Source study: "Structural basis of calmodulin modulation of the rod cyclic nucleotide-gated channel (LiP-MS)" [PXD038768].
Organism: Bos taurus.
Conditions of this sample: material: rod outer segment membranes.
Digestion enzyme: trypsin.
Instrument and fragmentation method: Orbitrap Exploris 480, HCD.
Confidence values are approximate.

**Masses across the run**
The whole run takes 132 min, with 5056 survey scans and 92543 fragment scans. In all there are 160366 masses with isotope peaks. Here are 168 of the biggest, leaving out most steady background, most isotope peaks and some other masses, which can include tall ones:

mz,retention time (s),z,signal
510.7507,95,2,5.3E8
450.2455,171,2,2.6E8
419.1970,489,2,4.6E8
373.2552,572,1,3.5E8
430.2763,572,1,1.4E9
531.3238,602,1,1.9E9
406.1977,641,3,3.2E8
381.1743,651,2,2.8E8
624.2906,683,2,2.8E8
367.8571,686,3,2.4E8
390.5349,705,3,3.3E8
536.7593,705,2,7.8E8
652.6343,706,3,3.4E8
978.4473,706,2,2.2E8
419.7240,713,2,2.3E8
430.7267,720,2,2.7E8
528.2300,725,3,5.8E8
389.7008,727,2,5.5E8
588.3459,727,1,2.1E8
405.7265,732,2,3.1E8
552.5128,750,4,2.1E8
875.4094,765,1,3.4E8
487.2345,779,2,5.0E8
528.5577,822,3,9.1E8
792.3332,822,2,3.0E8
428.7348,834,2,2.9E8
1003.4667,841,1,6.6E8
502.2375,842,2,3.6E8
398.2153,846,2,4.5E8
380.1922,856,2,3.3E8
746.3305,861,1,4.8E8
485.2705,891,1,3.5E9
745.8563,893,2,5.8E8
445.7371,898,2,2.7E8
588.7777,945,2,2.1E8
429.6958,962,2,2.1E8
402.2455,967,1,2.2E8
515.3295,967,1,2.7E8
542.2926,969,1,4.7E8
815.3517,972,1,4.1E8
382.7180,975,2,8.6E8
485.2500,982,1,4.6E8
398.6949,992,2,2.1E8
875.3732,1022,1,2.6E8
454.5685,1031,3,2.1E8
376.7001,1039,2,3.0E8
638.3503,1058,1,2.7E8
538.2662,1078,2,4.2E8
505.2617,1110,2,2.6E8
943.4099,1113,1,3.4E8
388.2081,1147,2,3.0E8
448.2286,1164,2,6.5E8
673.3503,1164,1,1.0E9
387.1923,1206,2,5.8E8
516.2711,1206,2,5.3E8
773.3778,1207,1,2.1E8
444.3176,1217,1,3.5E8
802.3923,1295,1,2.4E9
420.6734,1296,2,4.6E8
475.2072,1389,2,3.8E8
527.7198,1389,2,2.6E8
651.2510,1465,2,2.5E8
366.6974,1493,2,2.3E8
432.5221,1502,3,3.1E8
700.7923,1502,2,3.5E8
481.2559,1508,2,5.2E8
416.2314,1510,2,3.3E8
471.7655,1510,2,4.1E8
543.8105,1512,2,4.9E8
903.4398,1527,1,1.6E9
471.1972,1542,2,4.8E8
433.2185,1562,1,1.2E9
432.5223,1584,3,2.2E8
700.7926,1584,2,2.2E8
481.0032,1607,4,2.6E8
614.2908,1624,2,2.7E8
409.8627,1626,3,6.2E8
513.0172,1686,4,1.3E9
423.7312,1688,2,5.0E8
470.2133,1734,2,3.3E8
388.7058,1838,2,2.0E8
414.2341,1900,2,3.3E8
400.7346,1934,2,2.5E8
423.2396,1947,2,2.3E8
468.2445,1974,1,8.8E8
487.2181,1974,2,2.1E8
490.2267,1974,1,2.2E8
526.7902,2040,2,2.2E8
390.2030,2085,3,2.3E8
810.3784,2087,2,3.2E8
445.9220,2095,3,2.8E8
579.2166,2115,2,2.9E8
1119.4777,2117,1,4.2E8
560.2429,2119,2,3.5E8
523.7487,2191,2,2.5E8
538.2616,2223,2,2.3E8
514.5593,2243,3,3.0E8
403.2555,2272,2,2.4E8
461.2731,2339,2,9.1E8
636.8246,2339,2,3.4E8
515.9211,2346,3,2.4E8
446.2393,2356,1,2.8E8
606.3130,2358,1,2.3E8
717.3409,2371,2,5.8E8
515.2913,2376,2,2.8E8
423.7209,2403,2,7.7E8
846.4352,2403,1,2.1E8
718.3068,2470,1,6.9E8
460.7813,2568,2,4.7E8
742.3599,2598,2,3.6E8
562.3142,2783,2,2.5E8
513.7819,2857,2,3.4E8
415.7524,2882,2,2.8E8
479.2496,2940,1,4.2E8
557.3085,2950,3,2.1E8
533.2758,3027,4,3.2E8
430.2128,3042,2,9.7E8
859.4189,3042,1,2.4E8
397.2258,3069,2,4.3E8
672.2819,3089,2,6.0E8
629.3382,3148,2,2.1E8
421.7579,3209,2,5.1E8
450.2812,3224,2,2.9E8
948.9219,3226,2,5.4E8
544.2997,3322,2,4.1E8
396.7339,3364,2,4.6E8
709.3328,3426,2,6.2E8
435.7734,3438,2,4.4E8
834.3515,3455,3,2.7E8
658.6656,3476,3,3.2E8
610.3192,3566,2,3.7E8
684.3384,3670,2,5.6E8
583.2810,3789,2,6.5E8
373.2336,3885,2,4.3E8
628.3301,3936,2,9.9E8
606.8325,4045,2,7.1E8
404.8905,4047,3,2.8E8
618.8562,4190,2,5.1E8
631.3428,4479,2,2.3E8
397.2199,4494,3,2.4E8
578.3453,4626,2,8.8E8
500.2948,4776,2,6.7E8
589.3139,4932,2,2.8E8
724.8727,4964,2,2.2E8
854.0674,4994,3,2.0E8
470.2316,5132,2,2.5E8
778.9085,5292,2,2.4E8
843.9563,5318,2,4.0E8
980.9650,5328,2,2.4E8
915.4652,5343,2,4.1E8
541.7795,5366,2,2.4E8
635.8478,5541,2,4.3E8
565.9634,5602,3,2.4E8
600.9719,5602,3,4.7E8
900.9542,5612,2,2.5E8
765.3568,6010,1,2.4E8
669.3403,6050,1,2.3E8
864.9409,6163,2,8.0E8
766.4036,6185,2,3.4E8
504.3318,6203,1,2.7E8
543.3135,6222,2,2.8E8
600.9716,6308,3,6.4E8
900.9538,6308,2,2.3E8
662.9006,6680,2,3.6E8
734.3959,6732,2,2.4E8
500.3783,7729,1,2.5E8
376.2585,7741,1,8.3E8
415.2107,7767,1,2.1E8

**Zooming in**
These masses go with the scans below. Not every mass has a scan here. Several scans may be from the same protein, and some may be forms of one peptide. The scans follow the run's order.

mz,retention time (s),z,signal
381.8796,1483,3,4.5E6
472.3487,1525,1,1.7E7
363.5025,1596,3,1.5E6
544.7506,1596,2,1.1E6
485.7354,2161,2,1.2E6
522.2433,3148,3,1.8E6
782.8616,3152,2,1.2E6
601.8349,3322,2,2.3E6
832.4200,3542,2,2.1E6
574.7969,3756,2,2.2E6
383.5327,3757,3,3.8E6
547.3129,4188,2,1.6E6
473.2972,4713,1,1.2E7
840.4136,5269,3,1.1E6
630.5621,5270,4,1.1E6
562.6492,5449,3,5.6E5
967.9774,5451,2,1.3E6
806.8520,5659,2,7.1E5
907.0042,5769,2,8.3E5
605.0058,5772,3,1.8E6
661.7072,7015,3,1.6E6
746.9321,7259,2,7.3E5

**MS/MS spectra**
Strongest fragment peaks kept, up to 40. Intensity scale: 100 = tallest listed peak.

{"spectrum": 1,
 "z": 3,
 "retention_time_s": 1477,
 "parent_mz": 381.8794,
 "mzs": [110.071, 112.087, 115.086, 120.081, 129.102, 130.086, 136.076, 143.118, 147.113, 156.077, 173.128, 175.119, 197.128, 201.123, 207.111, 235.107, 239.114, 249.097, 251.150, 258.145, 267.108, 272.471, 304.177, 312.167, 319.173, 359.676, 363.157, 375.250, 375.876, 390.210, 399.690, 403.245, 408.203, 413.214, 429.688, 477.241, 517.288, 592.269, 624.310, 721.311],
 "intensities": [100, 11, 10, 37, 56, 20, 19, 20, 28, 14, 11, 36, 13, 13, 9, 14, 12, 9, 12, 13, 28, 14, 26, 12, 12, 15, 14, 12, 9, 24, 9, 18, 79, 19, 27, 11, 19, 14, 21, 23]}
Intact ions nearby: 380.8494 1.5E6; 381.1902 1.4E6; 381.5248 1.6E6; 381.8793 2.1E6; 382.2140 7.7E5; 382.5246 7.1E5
Matched peaks: {"imm(H)": 110.071, "imm(R-17)": 112.087, "imm(F)": 120.081, "y1-18": 129.102, "y1-17": 130.086, "y1": 147.113, "y3^2": 207.111, "y2-18": 258.145, "b2": 304.177, "a3": 375.250, "p-18^3": 375.876, "b3": 403.245, "y3": 413.214, "b4": 517.288}
Best match: RFVNTLHEK (fairly high)
From: Solute carrier family 15 member 2 (SLC15A2, A0AAA9RUG7)

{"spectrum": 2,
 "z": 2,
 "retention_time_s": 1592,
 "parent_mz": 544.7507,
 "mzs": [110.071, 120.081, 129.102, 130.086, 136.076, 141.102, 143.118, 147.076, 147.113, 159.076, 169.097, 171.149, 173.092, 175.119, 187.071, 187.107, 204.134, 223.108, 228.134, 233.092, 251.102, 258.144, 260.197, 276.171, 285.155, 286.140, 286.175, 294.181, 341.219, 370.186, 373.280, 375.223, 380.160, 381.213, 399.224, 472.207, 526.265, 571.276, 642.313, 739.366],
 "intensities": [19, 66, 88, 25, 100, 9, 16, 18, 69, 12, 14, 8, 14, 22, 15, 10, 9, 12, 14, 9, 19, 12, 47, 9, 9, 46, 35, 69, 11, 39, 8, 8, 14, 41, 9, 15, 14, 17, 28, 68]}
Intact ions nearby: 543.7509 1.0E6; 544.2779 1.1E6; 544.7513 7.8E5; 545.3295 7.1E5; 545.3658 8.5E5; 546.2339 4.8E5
Matched peaks: {"imm(H)": 110.071, "imm(Y)": 136.076, "a2": 159.076, "y1": 175.119, "b2": 187.071, "y4^2": 286.140, "y6^2": 370.186, "y3": 472.207, "y4": 571.276, "y5": 642.313, "y6": 739.366}
Best match: GEYPAVHC(cam)R (high)
From: Solute carrier family 15 member 2 (SLC15A2, A0AAA9RUG7)

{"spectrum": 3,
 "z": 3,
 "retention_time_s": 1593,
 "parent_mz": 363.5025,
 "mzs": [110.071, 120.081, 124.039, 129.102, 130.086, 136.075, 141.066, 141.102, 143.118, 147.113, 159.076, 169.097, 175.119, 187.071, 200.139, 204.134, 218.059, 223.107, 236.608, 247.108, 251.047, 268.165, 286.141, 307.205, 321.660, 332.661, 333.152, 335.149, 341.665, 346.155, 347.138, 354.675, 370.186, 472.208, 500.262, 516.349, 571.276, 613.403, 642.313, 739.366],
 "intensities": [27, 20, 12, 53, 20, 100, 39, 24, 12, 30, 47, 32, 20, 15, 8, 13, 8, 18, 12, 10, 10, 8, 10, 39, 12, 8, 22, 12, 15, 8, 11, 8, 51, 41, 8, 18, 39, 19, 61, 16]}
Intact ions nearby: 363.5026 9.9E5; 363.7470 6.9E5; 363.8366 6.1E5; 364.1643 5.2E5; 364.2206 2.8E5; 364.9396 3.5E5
The same neutral mass as scan 2, in a different charge state and at about the same time. Shared peaks include that scan's b2, y1, y3, y4, y4^2, y5, y6 and y6^2.
Matched peaks: {"imm(H)": 110.071, "imm(Y)": 136.075, "PA-28 internal": 141.102, "a2": 159.076, "PA internal": 169.097, "y1": 175.119, "b2": 187.071, "y3^2": 236.608, "PAV internal": 268.165, "y4^2": 286.141, "y5^2": 321.660, "y2": 335.149, "y6^2": 370.186, "y3": 472.208, "y4": 571.276, "y5": 642.313, "y6": 739.366}
Best match: GEYPAVHC(cam)R (high)
From: Solute carrier family 15 member 2 (SLC15A2, A0AAA9RUG7)

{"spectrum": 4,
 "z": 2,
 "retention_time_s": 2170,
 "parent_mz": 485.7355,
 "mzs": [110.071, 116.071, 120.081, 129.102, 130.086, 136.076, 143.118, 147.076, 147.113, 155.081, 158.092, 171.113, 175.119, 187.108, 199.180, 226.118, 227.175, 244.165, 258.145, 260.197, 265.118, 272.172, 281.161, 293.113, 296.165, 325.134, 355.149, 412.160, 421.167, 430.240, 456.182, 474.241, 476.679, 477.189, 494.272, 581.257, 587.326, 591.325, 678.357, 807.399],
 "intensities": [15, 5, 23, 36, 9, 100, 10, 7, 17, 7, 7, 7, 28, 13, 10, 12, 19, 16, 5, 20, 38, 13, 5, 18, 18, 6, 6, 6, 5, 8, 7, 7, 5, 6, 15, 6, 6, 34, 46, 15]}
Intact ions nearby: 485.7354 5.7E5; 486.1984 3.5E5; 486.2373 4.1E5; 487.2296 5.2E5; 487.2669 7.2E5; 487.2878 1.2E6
Matched peaks: {"imm(Y)": 136.076, "PG internal": 155.081, "y1-17": 158.092, "y1": 175.119, "a2": 265.118, "b2": 293.113, "y5^2": 296.165, "y4": 494.272, "y5": 591.325, "y6": 678.357, "y7": 807.399}
Best match: YESPGVYR (high)
From: VPS10 domain-containing receptor SorCS2 (SORCS2, A0A3Q1MCZ0)

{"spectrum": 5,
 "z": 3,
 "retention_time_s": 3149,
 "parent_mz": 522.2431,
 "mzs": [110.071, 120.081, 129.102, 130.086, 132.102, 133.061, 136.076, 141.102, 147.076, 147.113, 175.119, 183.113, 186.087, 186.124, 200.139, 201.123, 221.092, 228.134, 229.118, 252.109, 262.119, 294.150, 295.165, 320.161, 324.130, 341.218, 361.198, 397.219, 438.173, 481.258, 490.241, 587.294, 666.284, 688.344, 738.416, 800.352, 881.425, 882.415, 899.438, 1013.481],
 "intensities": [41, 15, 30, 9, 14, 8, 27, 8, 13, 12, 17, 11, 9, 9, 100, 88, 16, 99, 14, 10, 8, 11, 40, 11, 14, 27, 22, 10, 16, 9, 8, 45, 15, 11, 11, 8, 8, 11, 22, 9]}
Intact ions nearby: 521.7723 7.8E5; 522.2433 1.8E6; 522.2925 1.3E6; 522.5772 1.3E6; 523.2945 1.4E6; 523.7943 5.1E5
Matched peaks: {"imm(H)": 110.071, "y1": 175.119, "a2": 201.123, "b2": 229.118, "y4^2": 294.150, "DAH internal": 324.130, "y2": 361.198, "DAHN internal": 438.173, "y3": 490.241, "y4": 587.294, "b6": 666.284, "y5": 688.344, "y7-18": 881.425, "y7-17": 882.415, "y7": 899.438, "y8": 1013.481}
Best match: DLDAHNPNTPEWR (high)
From: VPS10 domain-containing receptor SorCS2 (SORCS2, A0A3Q1MCZ0)

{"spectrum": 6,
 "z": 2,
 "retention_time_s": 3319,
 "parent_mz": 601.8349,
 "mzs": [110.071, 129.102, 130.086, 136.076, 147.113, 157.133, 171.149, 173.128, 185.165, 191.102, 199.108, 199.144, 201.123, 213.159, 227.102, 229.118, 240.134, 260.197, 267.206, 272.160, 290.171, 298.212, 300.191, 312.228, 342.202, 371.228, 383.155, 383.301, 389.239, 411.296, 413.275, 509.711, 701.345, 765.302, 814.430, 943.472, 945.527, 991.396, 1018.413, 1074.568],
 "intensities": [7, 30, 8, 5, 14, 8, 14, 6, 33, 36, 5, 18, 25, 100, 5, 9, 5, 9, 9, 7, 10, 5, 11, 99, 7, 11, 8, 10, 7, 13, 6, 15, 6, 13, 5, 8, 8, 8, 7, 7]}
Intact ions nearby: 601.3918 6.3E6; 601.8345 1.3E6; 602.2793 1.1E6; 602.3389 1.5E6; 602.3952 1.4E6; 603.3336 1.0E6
Matched peaks: none
Best match: none found

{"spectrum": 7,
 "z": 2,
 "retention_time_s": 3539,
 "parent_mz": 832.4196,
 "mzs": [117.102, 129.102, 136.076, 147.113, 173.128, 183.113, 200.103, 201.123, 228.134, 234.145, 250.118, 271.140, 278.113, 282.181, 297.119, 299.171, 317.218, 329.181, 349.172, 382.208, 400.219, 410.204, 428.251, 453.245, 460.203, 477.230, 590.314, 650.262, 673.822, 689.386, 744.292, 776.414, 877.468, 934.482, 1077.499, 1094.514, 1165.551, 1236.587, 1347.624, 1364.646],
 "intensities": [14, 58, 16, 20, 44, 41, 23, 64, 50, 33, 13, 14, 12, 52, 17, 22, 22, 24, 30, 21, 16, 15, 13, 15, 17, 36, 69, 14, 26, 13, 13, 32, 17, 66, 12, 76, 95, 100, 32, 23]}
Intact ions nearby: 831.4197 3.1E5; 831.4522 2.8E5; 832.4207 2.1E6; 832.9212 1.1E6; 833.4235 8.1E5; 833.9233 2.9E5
Matched peaks: {"y1-18": 129.102, "y1": 147.113, "a2": 173.128, "b2-18": 183.113, "QA internal": 200.103, "b2": 201.123, "VQ internal": 228.134, "y2": 234.145, "QAA internal": 271.140, "b3-18": 282.181, "VQA internal": 299.171, "TVQ internal": 329.181, "y3": 349.172, "TVQA internal": 400.219, "b4": 428.251, "y4-17": 460.203, "y4": 477.230, "y5": 590.314, "y13-18^2": 673.822, "y6": 689.386, "y7": 776.414, "y8": 877.468, "y9": 934.482, "y10": 1094.514, "y11": 1165.551, "y12": 1236.587, "y13-17": 1347.624, "y13": 1364.646}
Best match: VTVQAAC(cam)GTSVLQDSK (high)
From: VPS10 domain-containing receptor SorCS2 (SORCS2, A0A3Q1MCZ0)

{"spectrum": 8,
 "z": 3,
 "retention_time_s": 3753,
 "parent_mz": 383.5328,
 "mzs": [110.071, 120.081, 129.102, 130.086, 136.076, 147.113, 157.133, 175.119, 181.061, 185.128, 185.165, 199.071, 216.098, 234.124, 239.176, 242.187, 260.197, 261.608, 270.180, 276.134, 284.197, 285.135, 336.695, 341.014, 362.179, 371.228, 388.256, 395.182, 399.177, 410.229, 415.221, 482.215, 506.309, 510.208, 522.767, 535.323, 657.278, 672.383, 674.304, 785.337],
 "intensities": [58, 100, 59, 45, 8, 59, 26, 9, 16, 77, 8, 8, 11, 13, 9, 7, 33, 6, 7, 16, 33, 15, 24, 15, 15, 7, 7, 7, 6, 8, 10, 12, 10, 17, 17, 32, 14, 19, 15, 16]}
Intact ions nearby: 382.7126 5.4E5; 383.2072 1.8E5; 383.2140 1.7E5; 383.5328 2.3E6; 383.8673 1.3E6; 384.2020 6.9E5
Matched peaks: {"imm(H)": 110.071, "imm(F)": 120.081, "y1-18": 129.102, "y1-17": 130.086, "y1": 147.113, "b2-17": 199.071, "b2": 216.098, "y2-18": 242.187, "y2": 260.197, "FQ internal": 276.134, "FH internal": 285.135, "y5^2": 336.695, "y3-17": 371.228, "y3": 388.256, "NFH internal": 399.177, "y6^2": 410.229, "y8-17^2": 522.767, "y4": 535.323, "y5": 672.383}
Best match: SQNFHFQLK (high)
From: Solute carrier family 15 member 2 (SLC15A2, A0AAA9RUG7)

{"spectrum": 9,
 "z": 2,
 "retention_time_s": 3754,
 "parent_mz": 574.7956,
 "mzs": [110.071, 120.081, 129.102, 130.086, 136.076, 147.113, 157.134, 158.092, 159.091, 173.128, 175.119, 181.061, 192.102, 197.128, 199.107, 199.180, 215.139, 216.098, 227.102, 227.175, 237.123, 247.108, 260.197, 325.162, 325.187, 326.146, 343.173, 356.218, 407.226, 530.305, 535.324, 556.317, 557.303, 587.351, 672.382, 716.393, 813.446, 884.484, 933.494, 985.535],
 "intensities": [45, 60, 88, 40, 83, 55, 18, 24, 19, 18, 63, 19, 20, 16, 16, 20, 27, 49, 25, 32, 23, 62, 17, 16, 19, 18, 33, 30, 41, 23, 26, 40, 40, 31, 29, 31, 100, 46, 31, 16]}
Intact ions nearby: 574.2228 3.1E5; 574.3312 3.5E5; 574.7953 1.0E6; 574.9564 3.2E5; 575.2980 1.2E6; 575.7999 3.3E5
The same neutral mass as scan 8, in a different charge state and at about the same time. Recurring here: scan 8's b2, y1, y2, y4 and y5.
Matched peaks: {"imm(H)": 110.071, "imm(F)": 120.081, "y1-18": 129.102, "y1-17": 130.086, "y1": 147.113, "b2": 216.098, "y2": 260.197, "y4": 535.324, "y5": 672.382, "y7": 933.494}
Best match: SQNFHFQLK (high)
From: Solute carrier family 15 member 2 (SLC15A2, A0AAA9RUG7)

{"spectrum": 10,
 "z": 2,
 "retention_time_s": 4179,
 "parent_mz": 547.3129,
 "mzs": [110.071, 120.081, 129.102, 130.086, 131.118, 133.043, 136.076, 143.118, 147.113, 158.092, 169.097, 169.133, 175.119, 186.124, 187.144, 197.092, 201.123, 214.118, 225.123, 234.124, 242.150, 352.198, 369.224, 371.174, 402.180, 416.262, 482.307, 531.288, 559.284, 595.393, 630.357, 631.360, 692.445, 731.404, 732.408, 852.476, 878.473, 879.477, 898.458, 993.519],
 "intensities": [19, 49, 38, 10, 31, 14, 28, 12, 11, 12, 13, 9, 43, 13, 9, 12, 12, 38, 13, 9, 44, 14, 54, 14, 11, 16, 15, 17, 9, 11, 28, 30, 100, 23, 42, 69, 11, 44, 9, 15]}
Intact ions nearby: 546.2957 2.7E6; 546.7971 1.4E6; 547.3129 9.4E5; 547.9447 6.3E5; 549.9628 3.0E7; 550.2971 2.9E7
Matched peaks: {"imm(C(cam))": 133.043, "y1-17": 158.092, "y1": 175.119, "b2-17": 225.123, "b2": 242.150, "y3-17": 352.198, "y3": 369.224, "C(cam)PL internal": 371.174, "b3": 402.180, "y4": 482.307, "y5": 595.393, "y6": 692.445, "y7": 852.476}
Best match: LQC(cam)PLLPPR (high)
From: VPS10 domain-containing receptor SorCS2 (SORCS2, A0A3Q1MCZ0)
Probably mixed in: VNFTVDQIR (2+), giving b2 214.118, y3 416.262, y4 531.288, y5 630.357, y6 731.404, y7 878.473

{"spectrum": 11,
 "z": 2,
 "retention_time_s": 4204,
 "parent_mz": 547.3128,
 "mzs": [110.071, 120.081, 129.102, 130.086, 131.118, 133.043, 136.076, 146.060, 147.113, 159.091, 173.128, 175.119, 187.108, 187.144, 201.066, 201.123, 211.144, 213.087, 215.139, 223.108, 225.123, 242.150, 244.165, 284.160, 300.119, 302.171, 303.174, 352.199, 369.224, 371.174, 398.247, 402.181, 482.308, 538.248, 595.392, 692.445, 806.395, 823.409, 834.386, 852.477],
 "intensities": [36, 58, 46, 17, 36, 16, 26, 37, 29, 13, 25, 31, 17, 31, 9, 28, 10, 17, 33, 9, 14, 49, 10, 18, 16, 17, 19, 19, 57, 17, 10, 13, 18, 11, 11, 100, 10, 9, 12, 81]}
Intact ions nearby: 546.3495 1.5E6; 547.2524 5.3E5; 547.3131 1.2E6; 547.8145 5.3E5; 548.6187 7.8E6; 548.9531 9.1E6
Same precursor as scan 10 and at about the same time. Shared peaks include scan 10's b2, b3, y1, y3, y4, y5, y6 and y7.
Matched peaks: {"imm(C(cam))": 133.043, "y1": 175.119, "b2-17": 225.123, "b2": 242.150, "y3-17": 352.199, "y3": 369.224, "C(cam)PL internal": 371.174, "b3": 402.181, "y4": 482.308, "y5": 595.392, "y6": 692.445, "y7": 852.477}
Best match: LQC(cam)PLLPPR (high)
From: VPS10 domain-containing receptor SorCS2 (SORCS2, A0A3Q1MCZ0)

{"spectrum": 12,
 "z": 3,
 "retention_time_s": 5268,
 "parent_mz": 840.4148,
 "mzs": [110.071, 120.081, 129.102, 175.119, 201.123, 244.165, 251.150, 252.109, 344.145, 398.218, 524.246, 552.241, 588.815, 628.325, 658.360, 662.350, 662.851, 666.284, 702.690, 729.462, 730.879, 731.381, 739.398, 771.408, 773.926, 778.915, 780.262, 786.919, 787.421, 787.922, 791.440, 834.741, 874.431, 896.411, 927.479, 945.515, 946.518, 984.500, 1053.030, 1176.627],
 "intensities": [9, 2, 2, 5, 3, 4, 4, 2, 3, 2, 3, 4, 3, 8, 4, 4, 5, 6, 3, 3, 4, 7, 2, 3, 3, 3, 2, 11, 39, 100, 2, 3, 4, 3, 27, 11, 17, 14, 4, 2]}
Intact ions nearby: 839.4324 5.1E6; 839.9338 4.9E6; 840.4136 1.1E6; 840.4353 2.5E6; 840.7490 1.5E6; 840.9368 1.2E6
Compared with scan 5, the neutral mass is about 954.52 Da heavier. Recurring here: scan 5's b6 and y1. Shifted by that mass, divided by the ion's charge: scan 5's y4^2 to 771.408 (y13^2 here).
Matched peaks: {"imm(H)": 110.071, "y1": 175.119, "a2": 201.123, "b3": 344.145, "a5": 524.246, "b5": 552.241, "y11^2": 658.360, "b6": 666.284, "y7": 729.462, "y13^2": 771.408, "p-17^3": 834.741, "y16^2": 927.479, "y17^2": 984.500, "y18^2": 1053.030}
Best match: DLDAHNPNTPEWREDVGLVVSR (fairly high)
From: VPS10 domain-containing receptor SorCS2 (SORCS2, A0A3Q1MCZ0)

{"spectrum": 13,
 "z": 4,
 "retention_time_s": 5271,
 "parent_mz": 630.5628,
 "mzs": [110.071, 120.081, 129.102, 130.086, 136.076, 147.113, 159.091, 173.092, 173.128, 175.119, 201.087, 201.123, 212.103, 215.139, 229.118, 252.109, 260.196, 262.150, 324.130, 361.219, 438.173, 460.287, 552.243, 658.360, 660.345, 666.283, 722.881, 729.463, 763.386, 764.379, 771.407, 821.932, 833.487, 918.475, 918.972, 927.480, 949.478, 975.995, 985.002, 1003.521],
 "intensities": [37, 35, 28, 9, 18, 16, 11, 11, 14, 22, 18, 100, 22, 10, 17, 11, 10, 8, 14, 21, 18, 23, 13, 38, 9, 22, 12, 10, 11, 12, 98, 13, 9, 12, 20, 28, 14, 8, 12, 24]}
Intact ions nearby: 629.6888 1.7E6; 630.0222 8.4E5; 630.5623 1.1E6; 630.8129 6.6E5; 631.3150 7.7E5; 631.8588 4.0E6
Same neutral mass as scan 12, in a different charge state and at about the same time. Shared peaks include scan 12's b5, b6, y1, y7, y11^2, y13^2 and y16^2.
Matched peaks: {"imm(H)": 110.071, "imm(W)": 159.091, "y1": 175.119, "a2": 201.123, "NP internal": 212.103, "b2": 229.118, "HN internal": 252.109, "y2": 262.150, "DAH internal": 324.130, "y3": 361.219, "DAHN internal": 438.173, "y4": 460.287, "b5": 552.243, "y11^2": 658.360, "b6": 666.283, "y12^2": 722.881, "y7": 729.463, "y20^3": 764.379, "y13^2": 771.407, "y14^2": 821.932, "y16-18^2": 918.475, "y16-17^2": 918.972, "y16^2": 927.480, "y17-17^2": 975.995}
Best match: DLDAHNPNTPEWREDVGLVVSR (high)
From: VPS10 domain-containing receptor SorCS2 (SORCS2, A0A3Q1MCZ0)

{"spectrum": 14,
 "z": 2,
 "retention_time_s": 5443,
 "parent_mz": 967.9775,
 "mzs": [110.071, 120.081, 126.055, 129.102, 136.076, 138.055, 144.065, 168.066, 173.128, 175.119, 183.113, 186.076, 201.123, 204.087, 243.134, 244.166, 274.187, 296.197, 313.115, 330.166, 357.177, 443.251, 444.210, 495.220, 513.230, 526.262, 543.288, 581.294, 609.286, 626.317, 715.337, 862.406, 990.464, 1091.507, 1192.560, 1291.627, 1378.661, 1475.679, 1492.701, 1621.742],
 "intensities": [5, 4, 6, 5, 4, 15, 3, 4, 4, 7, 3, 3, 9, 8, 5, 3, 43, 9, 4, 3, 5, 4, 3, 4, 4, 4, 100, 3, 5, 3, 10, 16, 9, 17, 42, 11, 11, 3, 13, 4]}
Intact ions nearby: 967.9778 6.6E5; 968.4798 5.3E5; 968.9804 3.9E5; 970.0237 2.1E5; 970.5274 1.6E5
Matched peaks: {"imm(F)": 120.081, "a2": 173.128, "y1": 175.119, "b2-18": 183.113, "b2": 201.123, "LE internal": 243.134, "y2": 274.187, "b3-18": 296.197, "SLE internal": 330.166, "LEN internal": 357.177, "b4": 443.251, "SLEN internal": 444.210, "y5-17": 526.262, "y5": 543.288, "b6-18": 626.317, "y7": 715.337, "y8": 862.406, "y9": 990.464, "y10": 1091.507, "y11": 1192.560, "y12": 1291.627, "y13": 1378.661, "y14-17": 1475.679, "y14": 1492.701, "y15": 1621.742}
Best match: LSLENSVTTQFGDPGDVR (high)
From: VPS10 domain-containing receptor SorCS2 (SORCS2, A0A3Q1MCZ0)

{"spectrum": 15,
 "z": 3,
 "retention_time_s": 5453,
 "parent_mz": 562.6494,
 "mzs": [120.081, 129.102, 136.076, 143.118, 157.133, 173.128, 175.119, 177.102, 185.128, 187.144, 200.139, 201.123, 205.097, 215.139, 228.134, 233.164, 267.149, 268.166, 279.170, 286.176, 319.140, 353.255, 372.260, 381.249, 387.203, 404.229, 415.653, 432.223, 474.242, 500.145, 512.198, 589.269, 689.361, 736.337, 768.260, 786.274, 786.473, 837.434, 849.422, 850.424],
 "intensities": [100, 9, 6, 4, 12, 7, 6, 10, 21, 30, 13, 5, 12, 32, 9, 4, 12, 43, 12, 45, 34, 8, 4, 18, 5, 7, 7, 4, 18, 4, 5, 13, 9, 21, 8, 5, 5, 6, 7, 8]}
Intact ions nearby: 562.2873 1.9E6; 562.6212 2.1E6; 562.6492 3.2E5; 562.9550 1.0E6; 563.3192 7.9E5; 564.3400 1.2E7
Matched peaks: {"y1-18": 129.102, "y3": 372.260, "y7": 786.473}
Best match: VSLLDGTDVSVDLPKK (low)
From: Band 4.1-like protein 5 (EPB41L5, Q58CU2), if the peptide is right

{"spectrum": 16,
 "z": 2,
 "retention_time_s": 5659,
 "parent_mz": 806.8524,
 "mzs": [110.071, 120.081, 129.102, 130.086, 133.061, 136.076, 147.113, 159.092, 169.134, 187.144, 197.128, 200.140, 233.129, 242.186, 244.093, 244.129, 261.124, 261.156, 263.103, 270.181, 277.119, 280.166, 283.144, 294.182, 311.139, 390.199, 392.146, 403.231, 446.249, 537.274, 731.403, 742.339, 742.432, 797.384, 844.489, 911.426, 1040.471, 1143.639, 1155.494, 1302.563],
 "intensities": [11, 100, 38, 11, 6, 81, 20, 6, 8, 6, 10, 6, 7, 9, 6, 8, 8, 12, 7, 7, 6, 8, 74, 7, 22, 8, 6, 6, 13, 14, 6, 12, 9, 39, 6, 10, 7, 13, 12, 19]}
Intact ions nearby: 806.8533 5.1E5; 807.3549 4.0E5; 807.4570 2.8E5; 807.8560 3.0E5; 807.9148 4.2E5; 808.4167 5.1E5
Matched peaks: {"imm(F)": 120.081, "y1-18": 129.102, "y1-17": 130.086, "imm(Y)": 136.076, "y1": 147.113, "PY-28 internal": 233.129, "EN internal": 244.093, "y2-17": 244.129, "PY internal": 261.124, "y2": 261.156, "FD internal": 263.103, "FE internal": 277.119, "a2": 283.144, "b2": 311.139, "y3": 390.199, "FDE internal": 392.146, "y6": 797.384, "y7": 911.426, "y8": 1040.471, "y9": 1155.494, "y10": 1302.563}
Best match: FYFDENPYFENK (high)
From: SET nuclear proto-oncogene (SET, A0AAA9S916)

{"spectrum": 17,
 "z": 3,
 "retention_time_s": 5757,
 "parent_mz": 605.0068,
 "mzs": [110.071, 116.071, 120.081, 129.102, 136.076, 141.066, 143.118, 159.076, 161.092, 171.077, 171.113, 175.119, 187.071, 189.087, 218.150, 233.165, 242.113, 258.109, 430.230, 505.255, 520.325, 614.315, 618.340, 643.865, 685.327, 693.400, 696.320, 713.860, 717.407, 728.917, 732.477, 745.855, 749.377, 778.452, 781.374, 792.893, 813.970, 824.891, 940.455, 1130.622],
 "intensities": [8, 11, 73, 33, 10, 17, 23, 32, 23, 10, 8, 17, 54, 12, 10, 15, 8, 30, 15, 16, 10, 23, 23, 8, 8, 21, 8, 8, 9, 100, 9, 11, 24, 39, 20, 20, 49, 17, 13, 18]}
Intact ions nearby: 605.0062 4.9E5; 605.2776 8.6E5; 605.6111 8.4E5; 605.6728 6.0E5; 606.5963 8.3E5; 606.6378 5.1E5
Matched peaks: {"imm(F)": 120.081, "AV-28 internal": 143.118, "a2": 159.076, "AV internal": 171.113, "y1": 175.119, "b2": 187.071, "b3": 258.109, "y4": 520.325, "y11^2": 643.865, "y12^2": 693.400, "y13^2": 728.917, "y6": 732.477, "y14^2": 778.452, "y15^2": 813.970, "y10": 1130.622}
Best match: GEAVAVRPGEDVLFVVR (fairly high)
From: VPS10 domain-containing receptor SorCS2 (SORCS2, A0A3Q1MCZ0)

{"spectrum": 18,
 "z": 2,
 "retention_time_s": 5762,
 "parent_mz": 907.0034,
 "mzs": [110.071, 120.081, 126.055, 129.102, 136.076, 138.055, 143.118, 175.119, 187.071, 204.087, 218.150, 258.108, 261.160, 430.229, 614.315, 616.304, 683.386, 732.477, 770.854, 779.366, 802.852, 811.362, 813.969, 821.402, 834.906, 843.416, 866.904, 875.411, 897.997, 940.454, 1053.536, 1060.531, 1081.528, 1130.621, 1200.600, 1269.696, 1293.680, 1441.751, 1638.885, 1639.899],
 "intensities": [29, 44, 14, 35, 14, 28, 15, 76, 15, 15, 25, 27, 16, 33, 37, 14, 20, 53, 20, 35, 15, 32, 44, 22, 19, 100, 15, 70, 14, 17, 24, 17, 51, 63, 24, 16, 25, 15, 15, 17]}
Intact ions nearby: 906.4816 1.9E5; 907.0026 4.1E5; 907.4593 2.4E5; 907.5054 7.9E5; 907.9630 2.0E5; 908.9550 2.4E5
The same neutral mass as scan 17, at another charge and at about the same time. Shared peaks include scan 17's b2, b3, y1, y6, y10 and y15^2.
Matched peaks: {"imm(F)": 120.081, "y1": 175.119, "b2": 187.071, "b3": 258.108, "b7": 683.386, "y6": 732.477, "y15^2": 813.969, "p-18^2": 897.997, "a11": 1053.536, "b11": 1081.528, "y10": 1130.621, "y11-17": 1269.696, "b13": 1293.680, "b16": 1638.885, "b16 isotope": 1639.899}
Best match: GEAVAVRPGEDVLFVVR (fairly high)
From: VPS10 domain-containing receptor SorCS2 (SORCS2, A0A3Q1MCZ0)

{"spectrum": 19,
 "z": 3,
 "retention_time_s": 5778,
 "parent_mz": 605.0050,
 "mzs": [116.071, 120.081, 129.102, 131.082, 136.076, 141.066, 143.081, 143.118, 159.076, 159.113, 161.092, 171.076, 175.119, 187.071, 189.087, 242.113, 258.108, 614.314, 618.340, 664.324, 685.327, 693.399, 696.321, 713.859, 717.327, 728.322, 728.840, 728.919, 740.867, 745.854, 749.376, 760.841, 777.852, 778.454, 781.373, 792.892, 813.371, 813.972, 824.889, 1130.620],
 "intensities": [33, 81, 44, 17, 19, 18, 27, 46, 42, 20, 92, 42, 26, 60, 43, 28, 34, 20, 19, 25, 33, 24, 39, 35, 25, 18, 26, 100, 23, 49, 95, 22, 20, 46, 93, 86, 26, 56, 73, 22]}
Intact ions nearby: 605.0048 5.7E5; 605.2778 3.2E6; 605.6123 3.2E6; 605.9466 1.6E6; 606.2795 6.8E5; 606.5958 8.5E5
Same neutral mass as scan 18, at another charge and at about the same time. The peaks in common include that scan's b2, b3, y1, y10 and y15^2.
Matched peaks: {"imm(F)": 120.081, "a2": 159.076, "y1": 175.119, "b2": 187.071, "b3": 258.108, "y12^2": 693.399, "y13^2": 728.919, "y14^2": 778.454, "y15^2": 813.972, "y10": 1130.620}
Best match: GEAVAVRPGEDVLFVVR (fairly high)
From: VPS10 domain-containing receptor SorCS2 (SORCS2, A0A3Q1MCZ0)

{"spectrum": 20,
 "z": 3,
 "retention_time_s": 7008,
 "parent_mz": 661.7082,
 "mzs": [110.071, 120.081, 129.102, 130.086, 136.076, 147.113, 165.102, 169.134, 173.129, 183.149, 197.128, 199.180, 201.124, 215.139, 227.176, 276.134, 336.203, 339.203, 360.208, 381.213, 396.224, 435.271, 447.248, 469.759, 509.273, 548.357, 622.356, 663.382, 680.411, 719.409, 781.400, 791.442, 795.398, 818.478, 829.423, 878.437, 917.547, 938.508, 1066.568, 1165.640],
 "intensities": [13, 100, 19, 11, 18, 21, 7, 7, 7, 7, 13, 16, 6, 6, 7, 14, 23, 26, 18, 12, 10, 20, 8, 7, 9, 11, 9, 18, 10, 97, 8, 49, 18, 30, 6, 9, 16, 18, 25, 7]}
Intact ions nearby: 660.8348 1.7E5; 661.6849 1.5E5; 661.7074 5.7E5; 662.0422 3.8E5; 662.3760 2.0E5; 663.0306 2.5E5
Matched peaks: {"imm(H)": 110.071, "imm(F)": 120.081, "y1-18": 129.102, "y1-17": 130.086, "y1": 147.113, "VP-28 internal": 169.134, "VP internal": 197.128, "QF internal": 276.134, "b3": 336.203, "PLQ internal": 339.203, "y6^2": 360.208, "y3": 381.213, "b7^2": 396.224, "b4": 435.271, "b8^2": 469.759, "y4": 509.273, "b5": 548.357, "y5": 622.356, "b6": 663.382, "y6": 719.409, "b7": 791.442, "y7": 818.478, "y8": 917.547, "b8": 938.508, "b9": 1066.568, "b10": 1165.640}
Best match: VVHVLDQFQVVPLQFSK (high)
From: VPS10 domain-containing receptor SorCS2 (SORCS2, A0A3Q1MCZ0)

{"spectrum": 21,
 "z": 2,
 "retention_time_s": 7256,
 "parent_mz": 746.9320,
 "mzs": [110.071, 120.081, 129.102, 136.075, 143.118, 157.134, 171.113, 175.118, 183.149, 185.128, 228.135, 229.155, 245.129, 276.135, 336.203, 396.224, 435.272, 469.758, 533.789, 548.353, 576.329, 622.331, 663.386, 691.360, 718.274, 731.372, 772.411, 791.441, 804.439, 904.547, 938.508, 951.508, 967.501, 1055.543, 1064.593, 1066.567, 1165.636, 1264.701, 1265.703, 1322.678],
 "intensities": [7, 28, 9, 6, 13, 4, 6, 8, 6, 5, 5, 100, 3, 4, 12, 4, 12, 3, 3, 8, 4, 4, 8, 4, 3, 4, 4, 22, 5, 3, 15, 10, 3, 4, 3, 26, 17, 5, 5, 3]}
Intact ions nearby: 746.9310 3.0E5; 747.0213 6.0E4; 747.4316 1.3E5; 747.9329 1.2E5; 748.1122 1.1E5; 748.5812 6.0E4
Relative to scan 20, this peptide measures about 490.25 Da lighter. Recurring here: scan 20's b5, b6, b7, b7^2, b8, b8^2, b9 and b10. Shifted by that mass: scan 20's y6 to 229.155 (y2 here).
Matched peaks: {"imm(H)": 110.071, "imm(F)": 120.081, "QV internal": 228.135, "y2": 229.155, "QF internal": 276.135, "b3": 336.203, "b7^2": 396.224, "b4": 435.272, "b8^2": 469.758, "b9^2": 533.789, "b5": 548.353, "b6": 663.386, "b7": 791.441, "b8": 938.508, "b9": 1066.567, "b10": 1165.636, "b11": 1264.701, "b11 isotope": 1265.703}
Best match: VVHVLDQFQVVPL (high)
From: VPS10 domain-containing receptor SorCS2 (SORCS2, A0A3Q1MCZ0)

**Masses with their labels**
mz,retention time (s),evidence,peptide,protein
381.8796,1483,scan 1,RFVNTLHEK,SLC15A2
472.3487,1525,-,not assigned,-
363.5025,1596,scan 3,GEYPAVHC(cam)R,SLC15A2
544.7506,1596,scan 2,GEYPAVHC(cam)R,SLC15A2
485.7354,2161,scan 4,YESPGVYR,SORCS2
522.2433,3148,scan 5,DLDAHNPNTPEWR,SORCS2
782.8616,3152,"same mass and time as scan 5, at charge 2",DLDAHNPNTPEWR,SORCS2
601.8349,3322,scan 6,not assigned,-
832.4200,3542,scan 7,VTVQAAC(cam)GTSVLQDSK,SORCS2
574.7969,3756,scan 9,SQNFHFQLK,SLC15A2
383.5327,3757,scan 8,SQNFHFQLK,SLC15A2
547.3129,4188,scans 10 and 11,LQC(cam)PLLPPR,SORCS2
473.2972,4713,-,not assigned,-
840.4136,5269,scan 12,DLDAHNPNTPEWREDVGLVVSR,SORCS2
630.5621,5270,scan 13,DLDAHNPNTPEWREDVGLVVSR,SORCS2
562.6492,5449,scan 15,VSLLDGTDVSVDLPKK (uncertain),"EPB41L5, if the peptide is right"
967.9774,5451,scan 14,LSLENSVTTQFGDPGDVR,SORCS2
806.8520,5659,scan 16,FYFDENPYFENK,SET
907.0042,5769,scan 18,GEAVAVRPGEDVLFVVR,SORCS2
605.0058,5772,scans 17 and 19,GEAVAVRPGEDVLFVVR,SORCS2
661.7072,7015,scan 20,VVHVLDQFQVVPLQFSK,SORCS2
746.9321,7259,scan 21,VVHVLDQFQVVPL,SORCS2

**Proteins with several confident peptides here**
- Scans 1, 2, 3, 8 and 9: 3 peptides of Solute carrier family 15 member 2 (SLC15A2, A0AAA9RUG7). These scans cover residues 461-469, 518-526 and 554-562 of its 733 residues.
- Scans 4, 5, 7, 10, 11, 12, 13, 14, 17, 18, 19, 20 and 21: 9 peptides of VPS10 domain-containing receptor SorCS2 (SORCS2, A0A3Q1MCZ0). These scans cover residues 771-779, 787-803, 840-847 and 916-988 of its 1157 residues.